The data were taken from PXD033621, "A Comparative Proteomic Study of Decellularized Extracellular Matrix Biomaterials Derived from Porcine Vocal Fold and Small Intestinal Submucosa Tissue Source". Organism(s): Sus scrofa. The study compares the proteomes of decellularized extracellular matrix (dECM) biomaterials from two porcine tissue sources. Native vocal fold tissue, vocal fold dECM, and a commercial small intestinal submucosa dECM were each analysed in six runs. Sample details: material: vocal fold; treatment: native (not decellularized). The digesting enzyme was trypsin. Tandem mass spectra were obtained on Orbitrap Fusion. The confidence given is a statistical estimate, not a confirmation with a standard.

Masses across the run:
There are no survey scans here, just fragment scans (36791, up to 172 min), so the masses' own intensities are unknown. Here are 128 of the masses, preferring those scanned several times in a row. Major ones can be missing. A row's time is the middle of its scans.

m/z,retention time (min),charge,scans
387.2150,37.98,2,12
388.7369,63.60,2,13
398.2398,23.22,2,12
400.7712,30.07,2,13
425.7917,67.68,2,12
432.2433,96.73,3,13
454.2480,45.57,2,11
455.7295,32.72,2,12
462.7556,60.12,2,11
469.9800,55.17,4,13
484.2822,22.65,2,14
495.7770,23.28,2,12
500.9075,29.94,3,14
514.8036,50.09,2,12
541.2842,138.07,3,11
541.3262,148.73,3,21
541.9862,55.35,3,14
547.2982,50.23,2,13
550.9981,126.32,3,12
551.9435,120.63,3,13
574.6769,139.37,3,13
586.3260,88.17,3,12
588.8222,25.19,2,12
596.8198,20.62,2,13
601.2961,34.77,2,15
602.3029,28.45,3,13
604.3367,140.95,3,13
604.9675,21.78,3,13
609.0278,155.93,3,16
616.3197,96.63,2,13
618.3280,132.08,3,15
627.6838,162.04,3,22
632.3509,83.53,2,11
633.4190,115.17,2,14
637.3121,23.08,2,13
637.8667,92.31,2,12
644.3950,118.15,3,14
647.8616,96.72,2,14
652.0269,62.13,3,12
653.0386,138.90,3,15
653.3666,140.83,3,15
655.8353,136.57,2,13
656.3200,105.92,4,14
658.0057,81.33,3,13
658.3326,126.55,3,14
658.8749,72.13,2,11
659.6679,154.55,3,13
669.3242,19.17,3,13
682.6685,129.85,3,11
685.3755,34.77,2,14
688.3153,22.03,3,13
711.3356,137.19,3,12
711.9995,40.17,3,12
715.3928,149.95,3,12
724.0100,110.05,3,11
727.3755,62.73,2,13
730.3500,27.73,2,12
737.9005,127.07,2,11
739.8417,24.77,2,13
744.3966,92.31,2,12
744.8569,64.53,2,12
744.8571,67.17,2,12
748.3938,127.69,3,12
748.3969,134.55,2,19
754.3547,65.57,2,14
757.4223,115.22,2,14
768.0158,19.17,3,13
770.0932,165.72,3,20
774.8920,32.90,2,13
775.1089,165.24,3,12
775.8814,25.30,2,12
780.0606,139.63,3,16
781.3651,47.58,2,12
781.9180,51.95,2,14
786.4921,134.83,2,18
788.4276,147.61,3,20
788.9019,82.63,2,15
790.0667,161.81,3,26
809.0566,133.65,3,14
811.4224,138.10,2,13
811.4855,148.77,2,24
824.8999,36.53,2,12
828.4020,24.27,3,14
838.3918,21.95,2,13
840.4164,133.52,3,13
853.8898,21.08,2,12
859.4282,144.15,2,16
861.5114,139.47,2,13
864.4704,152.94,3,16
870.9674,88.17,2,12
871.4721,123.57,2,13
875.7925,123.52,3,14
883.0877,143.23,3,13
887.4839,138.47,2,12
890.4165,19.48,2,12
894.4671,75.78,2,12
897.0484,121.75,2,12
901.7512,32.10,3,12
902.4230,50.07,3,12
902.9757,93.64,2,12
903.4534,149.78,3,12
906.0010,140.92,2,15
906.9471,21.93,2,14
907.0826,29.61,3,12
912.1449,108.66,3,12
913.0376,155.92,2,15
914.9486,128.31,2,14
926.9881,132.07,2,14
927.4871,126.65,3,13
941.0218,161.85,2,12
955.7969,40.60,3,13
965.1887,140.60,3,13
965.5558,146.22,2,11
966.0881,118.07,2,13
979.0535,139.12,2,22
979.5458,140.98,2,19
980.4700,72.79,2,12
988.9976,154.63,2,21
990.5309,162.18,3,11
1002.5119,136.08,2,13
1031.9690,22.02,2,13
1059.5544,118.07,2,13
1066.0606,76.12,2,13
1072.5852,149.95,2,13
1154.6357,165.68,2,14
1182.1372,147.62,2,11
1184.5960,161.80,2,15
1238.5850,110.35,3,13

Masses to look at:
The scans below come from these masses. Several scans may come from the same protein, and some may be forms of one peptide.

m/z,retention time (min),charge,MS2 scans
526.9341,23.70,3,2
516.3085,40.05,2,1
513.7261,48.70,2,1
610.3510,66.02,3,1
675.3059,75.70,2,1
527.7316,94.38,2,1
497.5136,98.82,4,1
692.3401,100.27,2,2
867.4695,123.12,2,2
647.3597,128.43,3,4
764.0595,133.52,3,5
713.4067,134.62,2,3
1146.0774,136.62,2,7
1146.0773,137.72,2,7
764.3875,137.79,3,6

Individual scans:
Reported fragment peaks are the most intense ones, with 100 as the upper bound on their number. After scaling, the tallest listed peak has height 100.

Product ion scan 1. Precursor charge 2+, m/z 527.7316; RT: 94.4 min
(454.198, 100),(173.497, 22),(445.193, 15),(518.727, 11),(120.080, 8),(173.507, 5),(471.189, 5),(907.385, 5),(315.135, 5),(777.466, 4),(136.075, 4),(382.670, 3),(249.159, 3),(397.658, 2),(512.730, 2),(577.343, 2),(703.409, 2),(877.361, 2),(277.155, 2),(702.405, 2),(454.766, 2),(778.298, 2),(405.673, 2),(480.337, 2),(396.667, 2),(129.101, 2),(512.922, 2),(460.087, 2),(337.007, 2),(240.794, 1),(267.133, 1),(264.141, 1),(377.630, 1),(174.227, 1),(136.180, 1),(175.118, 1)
Assigned peaks: no assignments
Best match: unidentified

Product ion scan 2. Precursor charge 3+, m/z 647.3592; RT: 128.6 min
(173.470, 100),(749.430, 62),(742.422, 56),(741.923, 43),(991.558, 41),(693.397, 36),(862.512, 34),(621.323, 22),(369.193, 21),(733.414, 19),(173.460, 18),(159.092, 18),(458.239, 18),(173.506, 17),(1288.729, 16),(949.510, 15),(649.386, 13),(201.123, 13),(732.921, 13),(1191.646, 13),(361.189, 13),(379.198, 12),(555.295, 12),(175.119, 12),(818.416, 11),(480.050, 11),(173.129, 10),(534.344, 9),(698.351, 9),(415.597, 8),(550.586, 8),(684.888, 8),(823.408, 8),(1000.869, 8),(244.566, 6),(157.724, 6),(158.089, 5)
Assigned peaks: y1 175.119 | y4 534.344 | y6 749.430 | y7 862.512 | y8 991.558 | y11 1288.729 | y12++ 693.397 | y13++ 741.923 | b2 201.123 | b4 458.239 | b5 555.295 | b9 949.510 | b11 1191.646 | y12-NH3++ 684.888 | y13-H2O++ 732.921 | y13-NH3++ 733.414 | b3-H2O 369.193 | b8-H2O 818.416 | a2 173.129 | int(PPPS) 379.198 | int(PPPSIE) 621.323 | Imm-W 159.092 | y13++ isotope 742.422
Best match: VTWAPPPSIELTNFLVR [almost certain, 99%]

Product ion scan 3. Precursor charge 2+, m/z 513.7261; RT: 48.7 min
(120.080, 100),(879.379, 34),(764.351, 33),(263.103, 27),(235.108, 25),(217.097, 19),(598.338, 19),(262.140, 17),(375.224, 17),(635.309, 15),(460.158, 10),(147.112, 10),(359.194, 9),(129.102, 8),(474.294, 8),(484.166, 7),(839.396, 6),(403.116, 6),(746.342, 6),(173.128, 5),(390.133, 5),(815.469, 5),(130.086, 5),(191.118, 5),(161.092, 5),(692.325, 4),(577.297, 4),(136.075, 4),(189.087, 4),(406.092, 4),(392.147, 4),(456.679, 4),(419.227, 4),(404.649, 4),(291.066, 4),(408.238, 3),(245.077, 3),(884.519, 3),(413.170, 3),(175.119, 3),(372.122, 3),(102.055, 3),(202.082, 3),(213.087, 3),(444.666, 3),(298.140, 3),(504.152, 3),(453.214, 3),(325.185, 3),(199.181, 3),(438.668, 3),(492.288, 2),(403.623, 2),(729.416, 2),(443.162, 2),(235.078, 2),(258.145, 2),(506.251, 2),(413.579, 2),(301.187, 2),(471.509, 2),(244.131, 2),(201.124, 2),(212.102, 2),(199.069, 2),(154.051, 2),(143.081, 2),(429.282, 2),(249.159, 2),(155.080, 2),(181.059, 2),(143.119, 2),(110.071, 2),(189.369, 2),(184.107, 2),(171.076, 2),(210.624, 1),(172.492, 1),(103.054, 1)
Assigned peaks: y1 147.112 | y2 262.140 | y3 375.224 | y4 474.294 | y5 635.309 | y6 764.351 | y7 879.379 | b2 263.103 | b3 392.147 | y1-H2O 129.102 | y1-NH3 130.086 | y2-H2O 244.131 | y6-H2O 746.342 | a2 235.108 | int(DE) 245.077 | int(EC[Carboxymethyl]) 291.066 | int(EC[Carboxymethyl]V-H2O) 372.122 | int(EC[Carboxymethyl]V) 390.133 | int(DEC[Carboxymethyl]) 406.092 | Imm-E 102.055 | Imm-F 120.080
Best match: FDEC[Carboxymethyl]VLDK [almost certain, 99%]
Likely interfering peptide: TSFDAFPDK, charge 2, m/z 514.24; its peaks: b2 189.087 | y3 359.194 | y5 577.297 | y6 692.325 | y7 839.396

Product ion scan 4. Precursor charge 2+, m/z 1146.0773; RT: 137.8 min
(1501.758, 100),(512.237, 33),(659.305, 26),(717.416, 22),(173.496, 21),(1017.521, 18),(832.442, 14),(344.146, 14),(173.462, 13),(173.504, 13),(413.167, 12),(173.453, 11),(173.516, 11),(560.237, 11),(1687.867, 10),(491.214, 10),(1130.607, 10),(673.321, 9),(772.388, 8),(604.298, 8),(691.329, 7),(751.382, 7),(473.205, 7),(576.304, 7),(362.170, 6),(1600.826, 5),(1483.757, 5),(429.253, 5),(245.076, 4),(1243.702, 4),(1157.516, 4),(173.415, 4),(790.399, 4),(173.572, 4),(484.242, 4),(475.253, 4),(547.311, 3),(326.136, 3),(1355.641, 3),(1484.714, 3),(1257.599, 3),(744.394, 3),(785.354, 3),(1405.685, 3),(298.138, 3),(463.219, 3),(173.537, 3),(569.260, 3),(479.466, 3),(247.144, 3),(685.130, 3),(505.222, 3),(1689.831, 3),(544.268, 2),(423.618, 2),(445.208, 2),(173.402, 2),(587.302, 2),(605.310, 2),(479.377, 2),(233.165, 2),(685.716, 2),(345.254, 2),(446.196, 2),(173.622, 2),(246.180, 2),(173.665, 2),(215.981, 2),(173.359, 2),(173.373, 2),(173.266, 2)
Assigned peaks: y2 246.180 | y3 345.254 | y5 547.311 | y7 717.416 | y8 832.442 | y10 1017.521 | y11 1130.607 | y14 1501.758 | y14++ 751.382 | y15 1600.826 | y16 1687.867 | b2 245.076 | b3 344.146 | b4 491.214 | b5 604.298 | b6 691.329 | b7 790.399 | y14-H2O 1483.757 | b3-H2O 326.136 | b4-H2O 473.205 | b6-H2O 673.321 | b7-H2O 772.388 | a4 463.219 | a5 576.304 | int(VF) 247.144 | int(DVF) 362.170 | int(C[Carboxymethyl]ILG) 445.208 | int(DVFL) 475.253
Best match: EDVFLSVPC[Carboxymethyl]ILGQN[Deamidated]GISDVVK [almost certain, 99%]

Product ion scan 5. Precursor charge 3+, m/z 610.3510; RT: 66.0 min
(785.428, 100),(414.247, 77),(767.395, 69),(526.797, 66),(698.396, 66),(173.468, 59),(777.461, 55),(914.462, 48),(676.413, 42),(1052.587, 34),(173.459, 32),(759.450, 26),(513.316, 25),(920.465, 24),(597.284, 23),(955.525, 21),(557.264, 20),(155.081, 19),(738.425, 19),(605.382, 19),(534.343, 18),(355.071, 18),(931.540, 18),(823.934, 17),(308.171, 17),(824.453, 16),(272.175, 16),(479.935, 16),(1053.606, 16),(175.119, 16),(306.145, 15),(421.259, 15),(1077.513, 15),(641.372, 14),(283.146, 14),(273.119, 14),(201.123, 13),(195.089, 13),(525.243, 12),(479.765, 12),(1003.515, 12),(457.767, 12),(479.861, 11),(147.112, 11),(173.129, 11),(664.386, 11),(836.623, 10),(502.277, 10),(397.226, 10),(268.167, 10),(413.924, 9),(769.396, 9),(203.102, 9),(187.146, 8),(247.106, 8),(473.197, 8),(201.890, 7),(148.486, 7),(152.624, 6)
Assigned peaks: y1 175.119 | y4 414.247 | y5 513.316 | y6 641.372 | y7 698.396 | y8 785.428 | y10 955.525 | y11 1052.587 | y11++ 526.797 | b2 195.089 | b3 308.171 | b4 421.259 | b5 534.343 | b6 605.382 | b7 676.413 | b8 777.461 | b10 931.540 | y4-NH3 397.226 | b8-H2O 759.450 | int(PG) 155.081 | int(LS-CO) 173.129 | int(LS) 201.123 | int(PGL) 268.167 | int(SGQ) 273.119
Best match: GHLLLAATPGLSGQVPAAR [almost certain, 99%]

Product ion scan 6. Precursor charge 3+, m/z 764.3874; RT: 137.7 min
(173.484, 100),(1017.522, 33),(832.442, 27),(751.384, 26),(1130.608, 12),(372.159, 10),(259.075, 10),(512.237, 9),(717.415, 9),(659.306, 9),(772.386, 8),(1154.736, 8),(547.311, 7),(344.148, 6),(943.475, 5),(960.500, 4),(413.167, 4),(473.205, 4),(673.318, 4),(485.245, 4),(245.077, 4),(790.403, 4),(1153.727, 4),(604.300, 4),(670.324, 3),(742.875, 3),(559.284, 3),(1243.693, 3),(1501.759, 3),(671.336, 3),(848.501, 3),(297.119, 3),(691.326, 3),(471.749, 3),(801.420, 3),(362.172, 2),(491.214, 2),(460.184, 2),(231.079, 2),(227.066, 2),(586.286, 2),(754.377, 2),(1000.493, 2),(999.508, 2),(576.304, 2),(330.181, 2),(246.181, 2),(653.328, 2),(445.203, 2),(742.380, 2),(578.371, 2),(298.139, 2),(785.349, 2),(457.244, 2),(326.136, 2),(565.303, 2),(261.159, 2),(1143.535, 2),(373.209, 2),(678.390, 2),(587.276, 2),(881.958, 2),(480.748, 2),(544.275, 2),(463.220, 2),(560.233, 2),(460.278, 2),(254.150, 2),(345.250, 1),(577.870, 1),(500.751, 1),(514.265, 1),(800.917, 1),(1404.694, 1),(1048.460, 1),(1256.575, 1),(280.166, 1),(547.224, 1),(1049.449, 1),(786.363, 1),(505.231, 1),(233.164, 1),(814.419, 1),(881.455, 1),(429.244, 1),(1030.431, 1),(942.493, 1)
Same neutral mass as scan 4, at another charge and at about the same time. Shared peaks include scan 4's y3, y5, y7, y8, y10, y11, y14 and y14++.
Assigned peaks: y2 246.181 | y3 345.250 | y4 460.278 | y5 547.311 | y7 717.415 | y8 832.442 | y9 960.500 | y10 1017.522 | y11 1130.608 | y12 1243.693 | y13 1404.694 | y14 1501.759 | y14++ 751.384 | y15++ 800.917 | b2 245.077 | b3 344.148 | b4 491.214 | b5 604.300 | b6 691.326 | b7 790.403 | b9 1048.460 | y9-H2O 942.493 | y9-NH3 943.475 | y9-H2O++ 471.749 | y10-H2O 999.508 | y10-NH3 1000.493 | y10-NH3++ 500.751 | y14-H2O++ 742.380 | y14-NH3++ 742.875 | b2-H2O 227.066 | b3-H2O 326.136 | b4-H2O 473.205 | b5-H2O 586.286 | b6-H2O 673.318 | b7-H2O 772.386 | b10-H2O 1143.535 | a4 463.220 | a5 576.304 | int(PC[Carboxymethyl]-CO) 231.079 | int(FL-CO) 233.164 | int(PC[Carboxymethyl]) 259.075 | int(FL) 261.159 | int(DVF) 362.172 | int(PC[Carboxymethyl]I) 372.159 | int(PC[Carboxymethyl]IL) 485.245 | int(PC[Carboxymethyl]ILGQ) 670.324 | y15++ isotope 801.420
Best match: EDVFLSVPC[Carboxymethyl]ILGQN[Deamidated]GISDVVK [almost certain, 99%]

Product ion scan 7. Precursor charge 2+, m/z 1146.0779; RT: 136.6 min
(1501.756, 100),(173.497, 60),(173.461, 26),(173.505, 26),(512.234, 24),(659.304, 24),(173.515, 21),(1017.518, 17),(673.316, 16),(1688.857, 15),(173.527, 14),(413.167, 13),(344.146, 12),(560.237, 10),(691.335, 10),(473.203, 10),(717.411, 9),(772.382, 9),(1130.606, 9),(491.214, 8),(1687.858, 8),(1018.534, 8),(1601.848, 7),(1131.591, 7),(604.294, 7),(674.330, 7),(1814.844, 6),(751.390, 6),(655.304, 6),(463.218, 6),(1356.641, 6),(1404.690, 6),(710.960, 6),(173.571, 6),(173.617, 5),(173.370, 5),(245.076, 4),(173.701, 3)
The same neutral mass as scan 6, at another charge. Shared peaks include that scan's b5, b6, y7, y10, y11, y13, y14 and y14++.
Assigned peaks: y7 717.411 | y10 1017.518 | y11 1130.606 | y13 1404.690 | y14 1501.756 | y14++ 751.390 | y16 1687.858 | b2 245.076 | b3 344.146 | b4 491.214 | b5 604.294 | b6 691.335 | b4-H2O 473.203 | b6-H2O 673.316 | b7-H2O 772.382 | b17-NH3 1814.844 | a4 463.218 | y16 isotope 1688.857
Best match: EDVFLSVPC[Carboxymethyl]ILGQN[Deamidated]GISDVVK [highly likely, 95%]

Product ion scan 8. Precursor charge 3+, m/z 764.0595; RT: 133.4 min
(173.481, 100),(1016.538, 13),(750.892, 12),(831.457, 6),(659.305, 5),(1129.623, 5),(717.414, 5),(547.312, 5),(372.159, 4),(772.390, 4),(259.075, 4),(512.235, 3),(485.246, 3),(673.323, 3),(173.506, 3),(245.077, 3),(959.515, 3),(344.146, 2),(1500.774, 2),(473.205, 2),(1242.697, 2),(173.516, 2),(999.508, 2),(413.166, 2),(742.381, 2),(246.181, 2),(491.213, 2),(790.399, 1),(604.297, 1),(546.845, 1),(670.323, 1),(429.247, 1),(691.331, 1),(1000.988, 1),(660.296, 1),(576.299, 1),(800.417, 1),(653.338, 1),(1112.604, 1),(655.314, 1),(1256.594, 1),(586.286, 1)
Against scan 4, this peptide measures about 0.98 Da lighter. Recurring here: that scan's b3, b4, b5, b6, b7, y2, y5 and y7. Moved by the same mass, divided by the ion's charge: that scan's y8 to 831.457, y10 to 1016.538, y11 to 1129.623, y14 to 1500.774, y14++ to 750.892.
Assigned peaks: y2 246.181 | y5 547.312 | y7 717.414 | y8 831.457 | y9 959.515 | y10 1016.538 | y11 1129.623 | y12 1242.697 | y14 1500.774 | y14++ 750.892 | y15++ 800.417 | b2 245.077 | b3 344.146 | b4 491.213 | b5 604.297 | b6 691.331 | b7 790.399 | y10-NH3 999.508 | y11-NH3 1112.604 | y14-NH3++ 742.381 | b4-H2O 473.205 | b5-H2O 586.286 | b6-H2O 673.323 | b7-H2O 772.390 | a5 576.299 | int(PC[Carboxymethyl]I) 372.159 | int(PC[Carboxymethyl]IL) 485.246 | int(PC[Carboxymethyl]ILGQ) 670.323
Best match: EDVFLSVPC[Carboxymethyl]ILGQNGISDVVK [almost certain, 99%]

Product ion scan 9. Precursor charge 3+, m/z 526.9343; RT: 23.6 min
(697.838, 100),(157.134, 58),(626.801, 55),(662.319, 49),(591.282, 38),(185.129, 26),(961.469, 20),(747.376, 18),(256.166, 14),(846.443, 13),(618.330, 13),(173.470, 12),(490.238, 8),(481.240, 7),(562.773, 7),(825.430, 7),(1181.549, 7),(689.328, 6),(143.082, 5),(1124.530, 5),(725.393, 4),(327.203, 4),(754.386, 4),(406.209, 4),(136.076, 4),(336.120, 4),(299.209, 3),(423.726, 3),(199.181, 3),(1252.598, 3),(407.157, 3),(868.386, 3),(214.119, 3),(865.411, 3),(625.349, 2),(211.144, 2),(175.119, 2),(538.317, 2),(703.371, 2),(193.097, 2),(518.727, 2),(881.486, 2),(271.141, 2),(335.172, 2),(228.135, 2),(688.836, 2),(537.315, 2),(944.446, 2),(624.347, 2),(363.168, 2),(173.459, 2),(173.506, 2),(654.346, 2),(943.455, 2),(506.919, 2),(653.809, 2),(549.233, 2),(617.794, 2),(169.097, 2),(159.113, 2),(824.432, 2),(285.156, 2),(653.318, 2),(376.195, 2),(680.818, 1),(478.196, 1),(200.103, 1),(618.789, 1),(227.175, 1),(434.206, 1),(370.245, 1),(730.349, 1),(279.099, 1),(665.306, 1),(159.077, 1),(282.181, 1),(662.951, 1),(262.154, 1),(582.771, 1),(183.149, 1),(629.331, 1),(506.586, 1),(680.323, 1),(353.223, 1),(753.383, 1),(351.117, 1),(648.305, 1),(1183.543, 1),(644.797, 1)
Assigned peaks: y1 175.119 | y2 262.154 | y3 376.195 | y4 490.238 | y6 747.376 | y7 846.443 | y7++ 423.726 | y8++ 481.240 | y9 1124.530 | y9++ 562.773 | y10 1181.549 | y10++ 591.282 | y11 1252.598 | y11++ 626.801 | y12++ 662.319 | y13++ 697.838 | y14++ 754.386 | b2 185.129 | b3 256.166 | b4 327.203 | b7 618.330 | b10 961.469 | y6-NH3 730.349 | y8-NH3 944.446 | y10-NH3++ 582.771 | y11-H2O++ 617.794 | y12-H2O++ 653.318 | y12-NH3++ 653.809 | y13-H2O++ 688.836 | y13-NH3++ 689.328 | b10-H2O 943.455 | a2 157.134 | a4 299.209 | int(AA) 143.082 | int(AAG) 200.103 | int(AAA) 214.119 | int(AAAG) 271.141 | int(YD) 279.099 | int(GYD) 336.120 | int(AAGY) 363.168 | int(AGYD) 407.157 | Imm-Y 136.076
Best match: ALAAAGYDVEKNNSR [almost certain, 99%]

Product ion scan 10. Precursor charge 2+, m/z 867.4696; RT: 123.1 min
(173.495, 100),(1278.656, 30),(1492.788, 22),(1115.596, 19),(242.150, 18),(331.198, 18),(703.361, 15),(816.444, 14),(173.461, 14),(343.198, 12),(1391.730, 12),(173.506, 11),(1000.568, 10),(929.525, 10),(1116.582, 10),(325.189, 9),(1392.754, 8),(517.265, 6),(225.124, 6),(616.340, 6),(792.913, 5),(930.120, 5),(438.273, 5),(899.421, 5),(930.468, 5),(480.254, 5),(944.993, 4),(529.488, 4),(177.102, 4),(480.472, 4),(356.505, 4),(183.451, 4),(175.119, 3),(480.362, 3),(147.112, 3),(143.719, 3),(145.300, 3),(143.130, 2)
Assigned peaks: y1 147.112 | y3 331.198 | y5 517.265 | y6 616.340 | y7 703.361 | y8 816.444 | y9 929.525 | y10 1000.568 | y11 1115.596 | y12 1278.656 | y13 1391.730 | y14 1492.788 | b2 242.150 | b3 343.198 | b2-NH3 225.124 | b3-H2O 325.189 | b4-H2O 438.273
Best match: LQTLYDALISVADPSK [almost certain, 99%]

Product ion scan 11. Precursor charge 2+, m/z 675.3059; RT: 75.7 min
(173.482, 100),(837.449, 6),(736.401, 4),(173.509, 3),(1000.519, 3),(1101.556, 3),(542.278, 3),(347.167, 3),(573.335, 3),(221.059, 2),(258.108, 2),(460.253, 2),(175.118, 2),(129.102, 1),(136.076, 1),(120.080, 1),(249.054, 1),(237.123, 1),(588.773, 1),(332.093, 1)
Assigned peaks: y1 175.118 | y3 347.167 | y4 460.253 | y5 573.335 | y6 736.401 | y7 837.449 | y8 1000.519 | y9 1101.556 | b2 249.054 | y9-H2O++ 542.278 | b3-H2O 332.093 | a2 221.059 | Imm-Y 136.076
Best match: SC[Carboxymethyl]TYTYLLGDR [almost certain, 99%]

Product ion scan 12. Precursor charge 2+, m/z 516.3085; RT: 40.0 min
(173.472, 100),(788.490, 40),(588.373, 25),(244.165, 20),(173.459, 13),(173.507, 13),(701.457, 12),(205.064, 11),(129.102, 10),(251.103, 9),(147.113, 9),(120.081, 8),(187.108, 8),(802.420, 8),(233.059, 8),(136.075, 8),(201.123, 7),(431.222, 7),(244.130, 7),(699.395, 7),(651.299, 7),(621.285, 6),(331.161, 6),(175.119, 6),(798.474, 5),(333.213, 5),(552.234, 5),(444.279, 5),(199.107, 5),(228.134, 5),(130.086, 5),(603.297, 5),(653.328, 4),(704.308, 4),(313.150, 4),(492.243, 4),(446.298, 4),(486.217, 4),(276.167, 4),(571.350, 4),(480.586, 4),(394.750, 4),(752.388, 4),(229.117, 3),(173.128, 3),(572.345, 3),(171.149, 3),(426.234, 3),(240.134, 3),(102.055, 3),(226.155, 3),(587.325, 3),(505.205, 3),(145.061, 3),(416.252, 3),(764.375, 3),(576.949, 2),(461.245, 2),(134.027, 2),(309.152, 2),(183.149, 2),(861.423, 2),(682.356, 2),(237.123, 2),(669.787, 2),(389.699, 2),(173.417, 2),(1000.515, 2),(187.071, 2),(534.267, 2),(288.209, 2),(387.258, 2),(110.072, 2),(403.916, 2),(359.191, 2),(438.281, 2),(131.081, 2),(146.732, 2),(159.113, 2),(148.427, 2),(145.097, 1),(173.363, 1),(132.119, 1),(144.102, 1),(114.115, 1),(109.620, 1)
Assigned peaks: y1 147.113 | y2 333.213 | y3 446.298 | y5 588.373 | y6 701.457 | y7 788.490 | y7++ 394.750 | y8++ 444.279 | b2 145.061 | b3 244.130 | b4 331.161 | b8 699.395 | y1-H2O 129.102 | y1-NH3 130.086 | y5-NH3 571.350 | b4-H2O 313.150 | b5-H2O 426.234
Best match: SGVSLAALK[Carboxymethyl]K [more likely than not, 75%] / other [less likely, 25%]

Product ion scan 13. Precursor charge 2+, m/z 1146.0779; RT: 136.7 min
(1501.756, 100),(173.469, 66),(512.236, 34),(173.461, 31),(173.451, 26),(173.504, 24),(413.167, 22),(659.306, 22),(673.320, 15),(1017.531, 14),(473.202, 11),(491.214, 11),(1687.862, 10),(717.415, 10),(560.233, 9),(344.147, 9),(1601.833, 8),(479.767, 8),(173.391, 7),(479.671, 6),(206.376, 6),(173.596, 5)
The same precursor as scan 7 and at about the same time. Shared peaks include that scan's b3, b4, y7, y10, y14 and y16.
Assigned peaks: y7 717.415 | y10 1017.531 | y14 1501.756 | y16 1687.862 | b3 344.147 | b4 491.214 | b4-H2O 473.202 | b6-H2O 673.320
Best match: EDVFLSVPC[Carboxymethyl]ILGQN[Deamidated]GISDVVK [highly likely, 85%] / other [less likely, 15%]

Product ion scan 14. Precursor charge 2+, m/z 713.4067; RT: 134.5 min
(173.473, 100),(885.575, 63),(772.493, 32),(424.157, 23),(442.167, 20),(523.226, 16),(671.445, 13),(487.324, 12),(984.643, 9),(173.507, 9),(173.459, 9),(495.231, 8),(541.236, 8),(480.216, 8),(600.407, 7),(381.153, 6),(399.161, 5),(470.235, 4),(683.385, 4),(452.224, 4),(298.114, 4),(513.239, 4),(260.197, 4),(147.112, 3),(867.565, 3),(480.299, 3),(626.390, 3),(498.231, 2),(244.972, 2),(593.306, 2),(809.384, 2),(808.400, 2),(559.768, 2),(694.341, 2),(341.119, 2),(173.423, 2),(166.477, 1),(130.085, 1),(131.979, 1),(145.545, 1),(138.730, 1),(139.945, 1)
Assigned peaks: no assignments
Best match: no reliable match

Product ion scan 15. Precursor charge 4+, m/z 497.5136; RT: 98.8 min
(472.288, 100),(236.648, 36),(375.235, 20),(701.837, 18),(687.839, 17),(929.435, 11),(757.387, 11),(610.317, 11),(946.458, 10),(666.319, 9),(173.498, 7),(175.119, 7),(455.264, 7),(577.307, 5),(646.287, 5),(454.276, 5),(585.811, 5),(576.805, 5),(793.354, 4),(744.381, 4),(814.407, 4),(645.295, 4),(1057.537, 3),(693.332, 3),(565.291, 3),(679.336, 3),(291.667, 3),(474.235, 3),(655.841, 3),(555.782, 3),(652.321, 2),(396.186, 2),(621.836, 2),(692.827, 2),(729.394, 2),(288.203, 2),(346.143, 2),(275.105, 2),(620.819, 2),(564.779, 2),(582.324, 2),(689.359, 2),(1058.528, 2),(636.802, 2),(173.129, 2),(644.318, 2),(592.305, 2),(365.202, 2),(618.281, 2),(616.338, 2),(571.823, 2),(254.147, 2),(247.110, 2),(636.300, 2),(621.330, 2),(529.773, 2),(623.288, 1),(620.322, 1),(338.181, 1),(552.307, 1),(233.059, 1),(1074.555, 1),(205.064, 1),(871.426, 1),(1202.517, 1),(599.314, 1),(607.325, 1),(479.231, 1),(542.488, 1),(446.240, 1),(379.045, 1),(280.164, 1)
Assigned peaks: no assignments
Best match: unknown

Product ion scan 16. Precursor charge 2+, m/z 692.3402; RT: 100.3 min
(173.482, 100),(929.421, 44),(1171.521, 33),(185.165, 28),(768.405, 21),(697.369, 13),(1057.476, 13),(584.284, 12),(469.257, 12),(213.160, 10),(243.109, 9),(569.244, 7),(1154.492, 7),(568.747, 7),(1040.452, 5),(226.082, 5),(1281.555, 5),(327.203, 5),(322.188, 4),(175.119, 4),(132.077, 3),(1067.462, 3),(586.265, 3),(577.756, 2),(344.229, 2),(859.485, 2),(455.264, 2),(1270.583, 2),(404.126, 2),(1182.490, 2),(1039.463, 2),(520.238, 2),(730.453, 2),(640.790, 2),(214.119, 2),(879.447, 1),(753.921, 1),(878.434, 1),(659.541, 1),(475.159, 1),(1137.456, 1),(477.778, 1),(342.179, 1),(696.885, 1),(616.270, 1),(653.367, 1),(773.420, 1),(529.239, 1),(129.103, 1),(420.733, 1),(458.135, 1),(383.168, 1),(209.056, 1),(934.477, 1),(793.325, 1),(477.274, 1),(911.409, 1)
Assigned peaks: y1 175.119 | y2 322.188 | y3 469.257 | y4 584.284 | y5 697.369 | y6 768.405 | y7 929.421 | y8 1057.476 | y8++ 529.239 | y9 1171.521 | y9++ 586.265 | y10 1270.583 | b2 213.160 | b3 327.203 | b4 455.264 | y7-H2O 911.409 | y8-H2O 1039.463 | y8-NH3 1040.452 | y8-H2O++ 520.238 | y9-NH3 1154.492 | y9-NH3++ 577.756 | a2 185.165 | int(VN) 214.119 | int(NQ) 243.109 | int(VNQ) 342.179 | int(NQC[Carboxymethyl]) 404.126 | int(NQC[Carboxymethyl]A) 475.159
Best match: LVNQC[Carboxymethyl]ALDFFR [almost certain, 99%]

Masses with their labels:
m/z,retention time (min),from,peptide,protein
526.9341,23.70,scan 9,ALAAAGYDVEKNNSR,H2BC9
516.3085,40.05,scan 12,SGVSLAALK[Carboxymethyl]K (uncertain),"a variant or close relative of H2BC9, if the peptide is right"
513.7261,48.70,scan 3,FDEC[Carboxymethyl]VLDK,NDUFA8
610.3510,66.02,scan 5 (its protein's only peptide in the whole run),GHLLLAATPGLSGQVPAAR,Tapasin (A0A8D0SI13) (rests on one peptide)
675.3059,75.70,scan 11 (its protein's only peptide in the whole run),SC[Carboxymethyl]TYTYLLGDR,"Persulfide dioxygenase ETHE1, mitochondrial (A0A480KNE9) (rests on one peptide)"
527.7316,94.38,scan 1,unknown,-
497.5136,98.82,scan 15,unknown,-
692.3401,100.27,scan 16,LVNQC[Carboxymethyl]ALDFFR,NDUFA8
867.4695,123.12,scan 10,LQTLYDALISVADPSK,DHRS7C
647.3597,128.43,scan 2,VTWAPPPSIELTNFLVR,Fibronectin (A0A8D1YVG8)
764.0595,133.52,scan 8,EDVFLSVPC[Carboxymethyl]ILGQNGISDVVK,LDHA
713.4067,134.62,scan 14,unknown,-
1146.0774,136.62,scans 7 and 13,EDVFLSVPC[Carboxymethyl]ILGQN[Deamidated]GISDVVK,LDHA
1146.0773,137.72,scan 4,EDVFLSVPC[Carboxymethyl]ILGQN[Deamidated]GISDVVK,LDHA
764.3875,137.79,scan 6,EDVFLSVPC[Carboxymethyl]ILGQN[Deamidated]GISDVVK,LDHA

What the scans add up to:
- Scans 3 and 16: 2 peptides of NADH dehydrogenase [ubiquinone] 1 alpha subcomplex subunit 8 (NDUFA8, F1SLR1). These scans cover residues 139-149 and 184-191 of its 249 residues.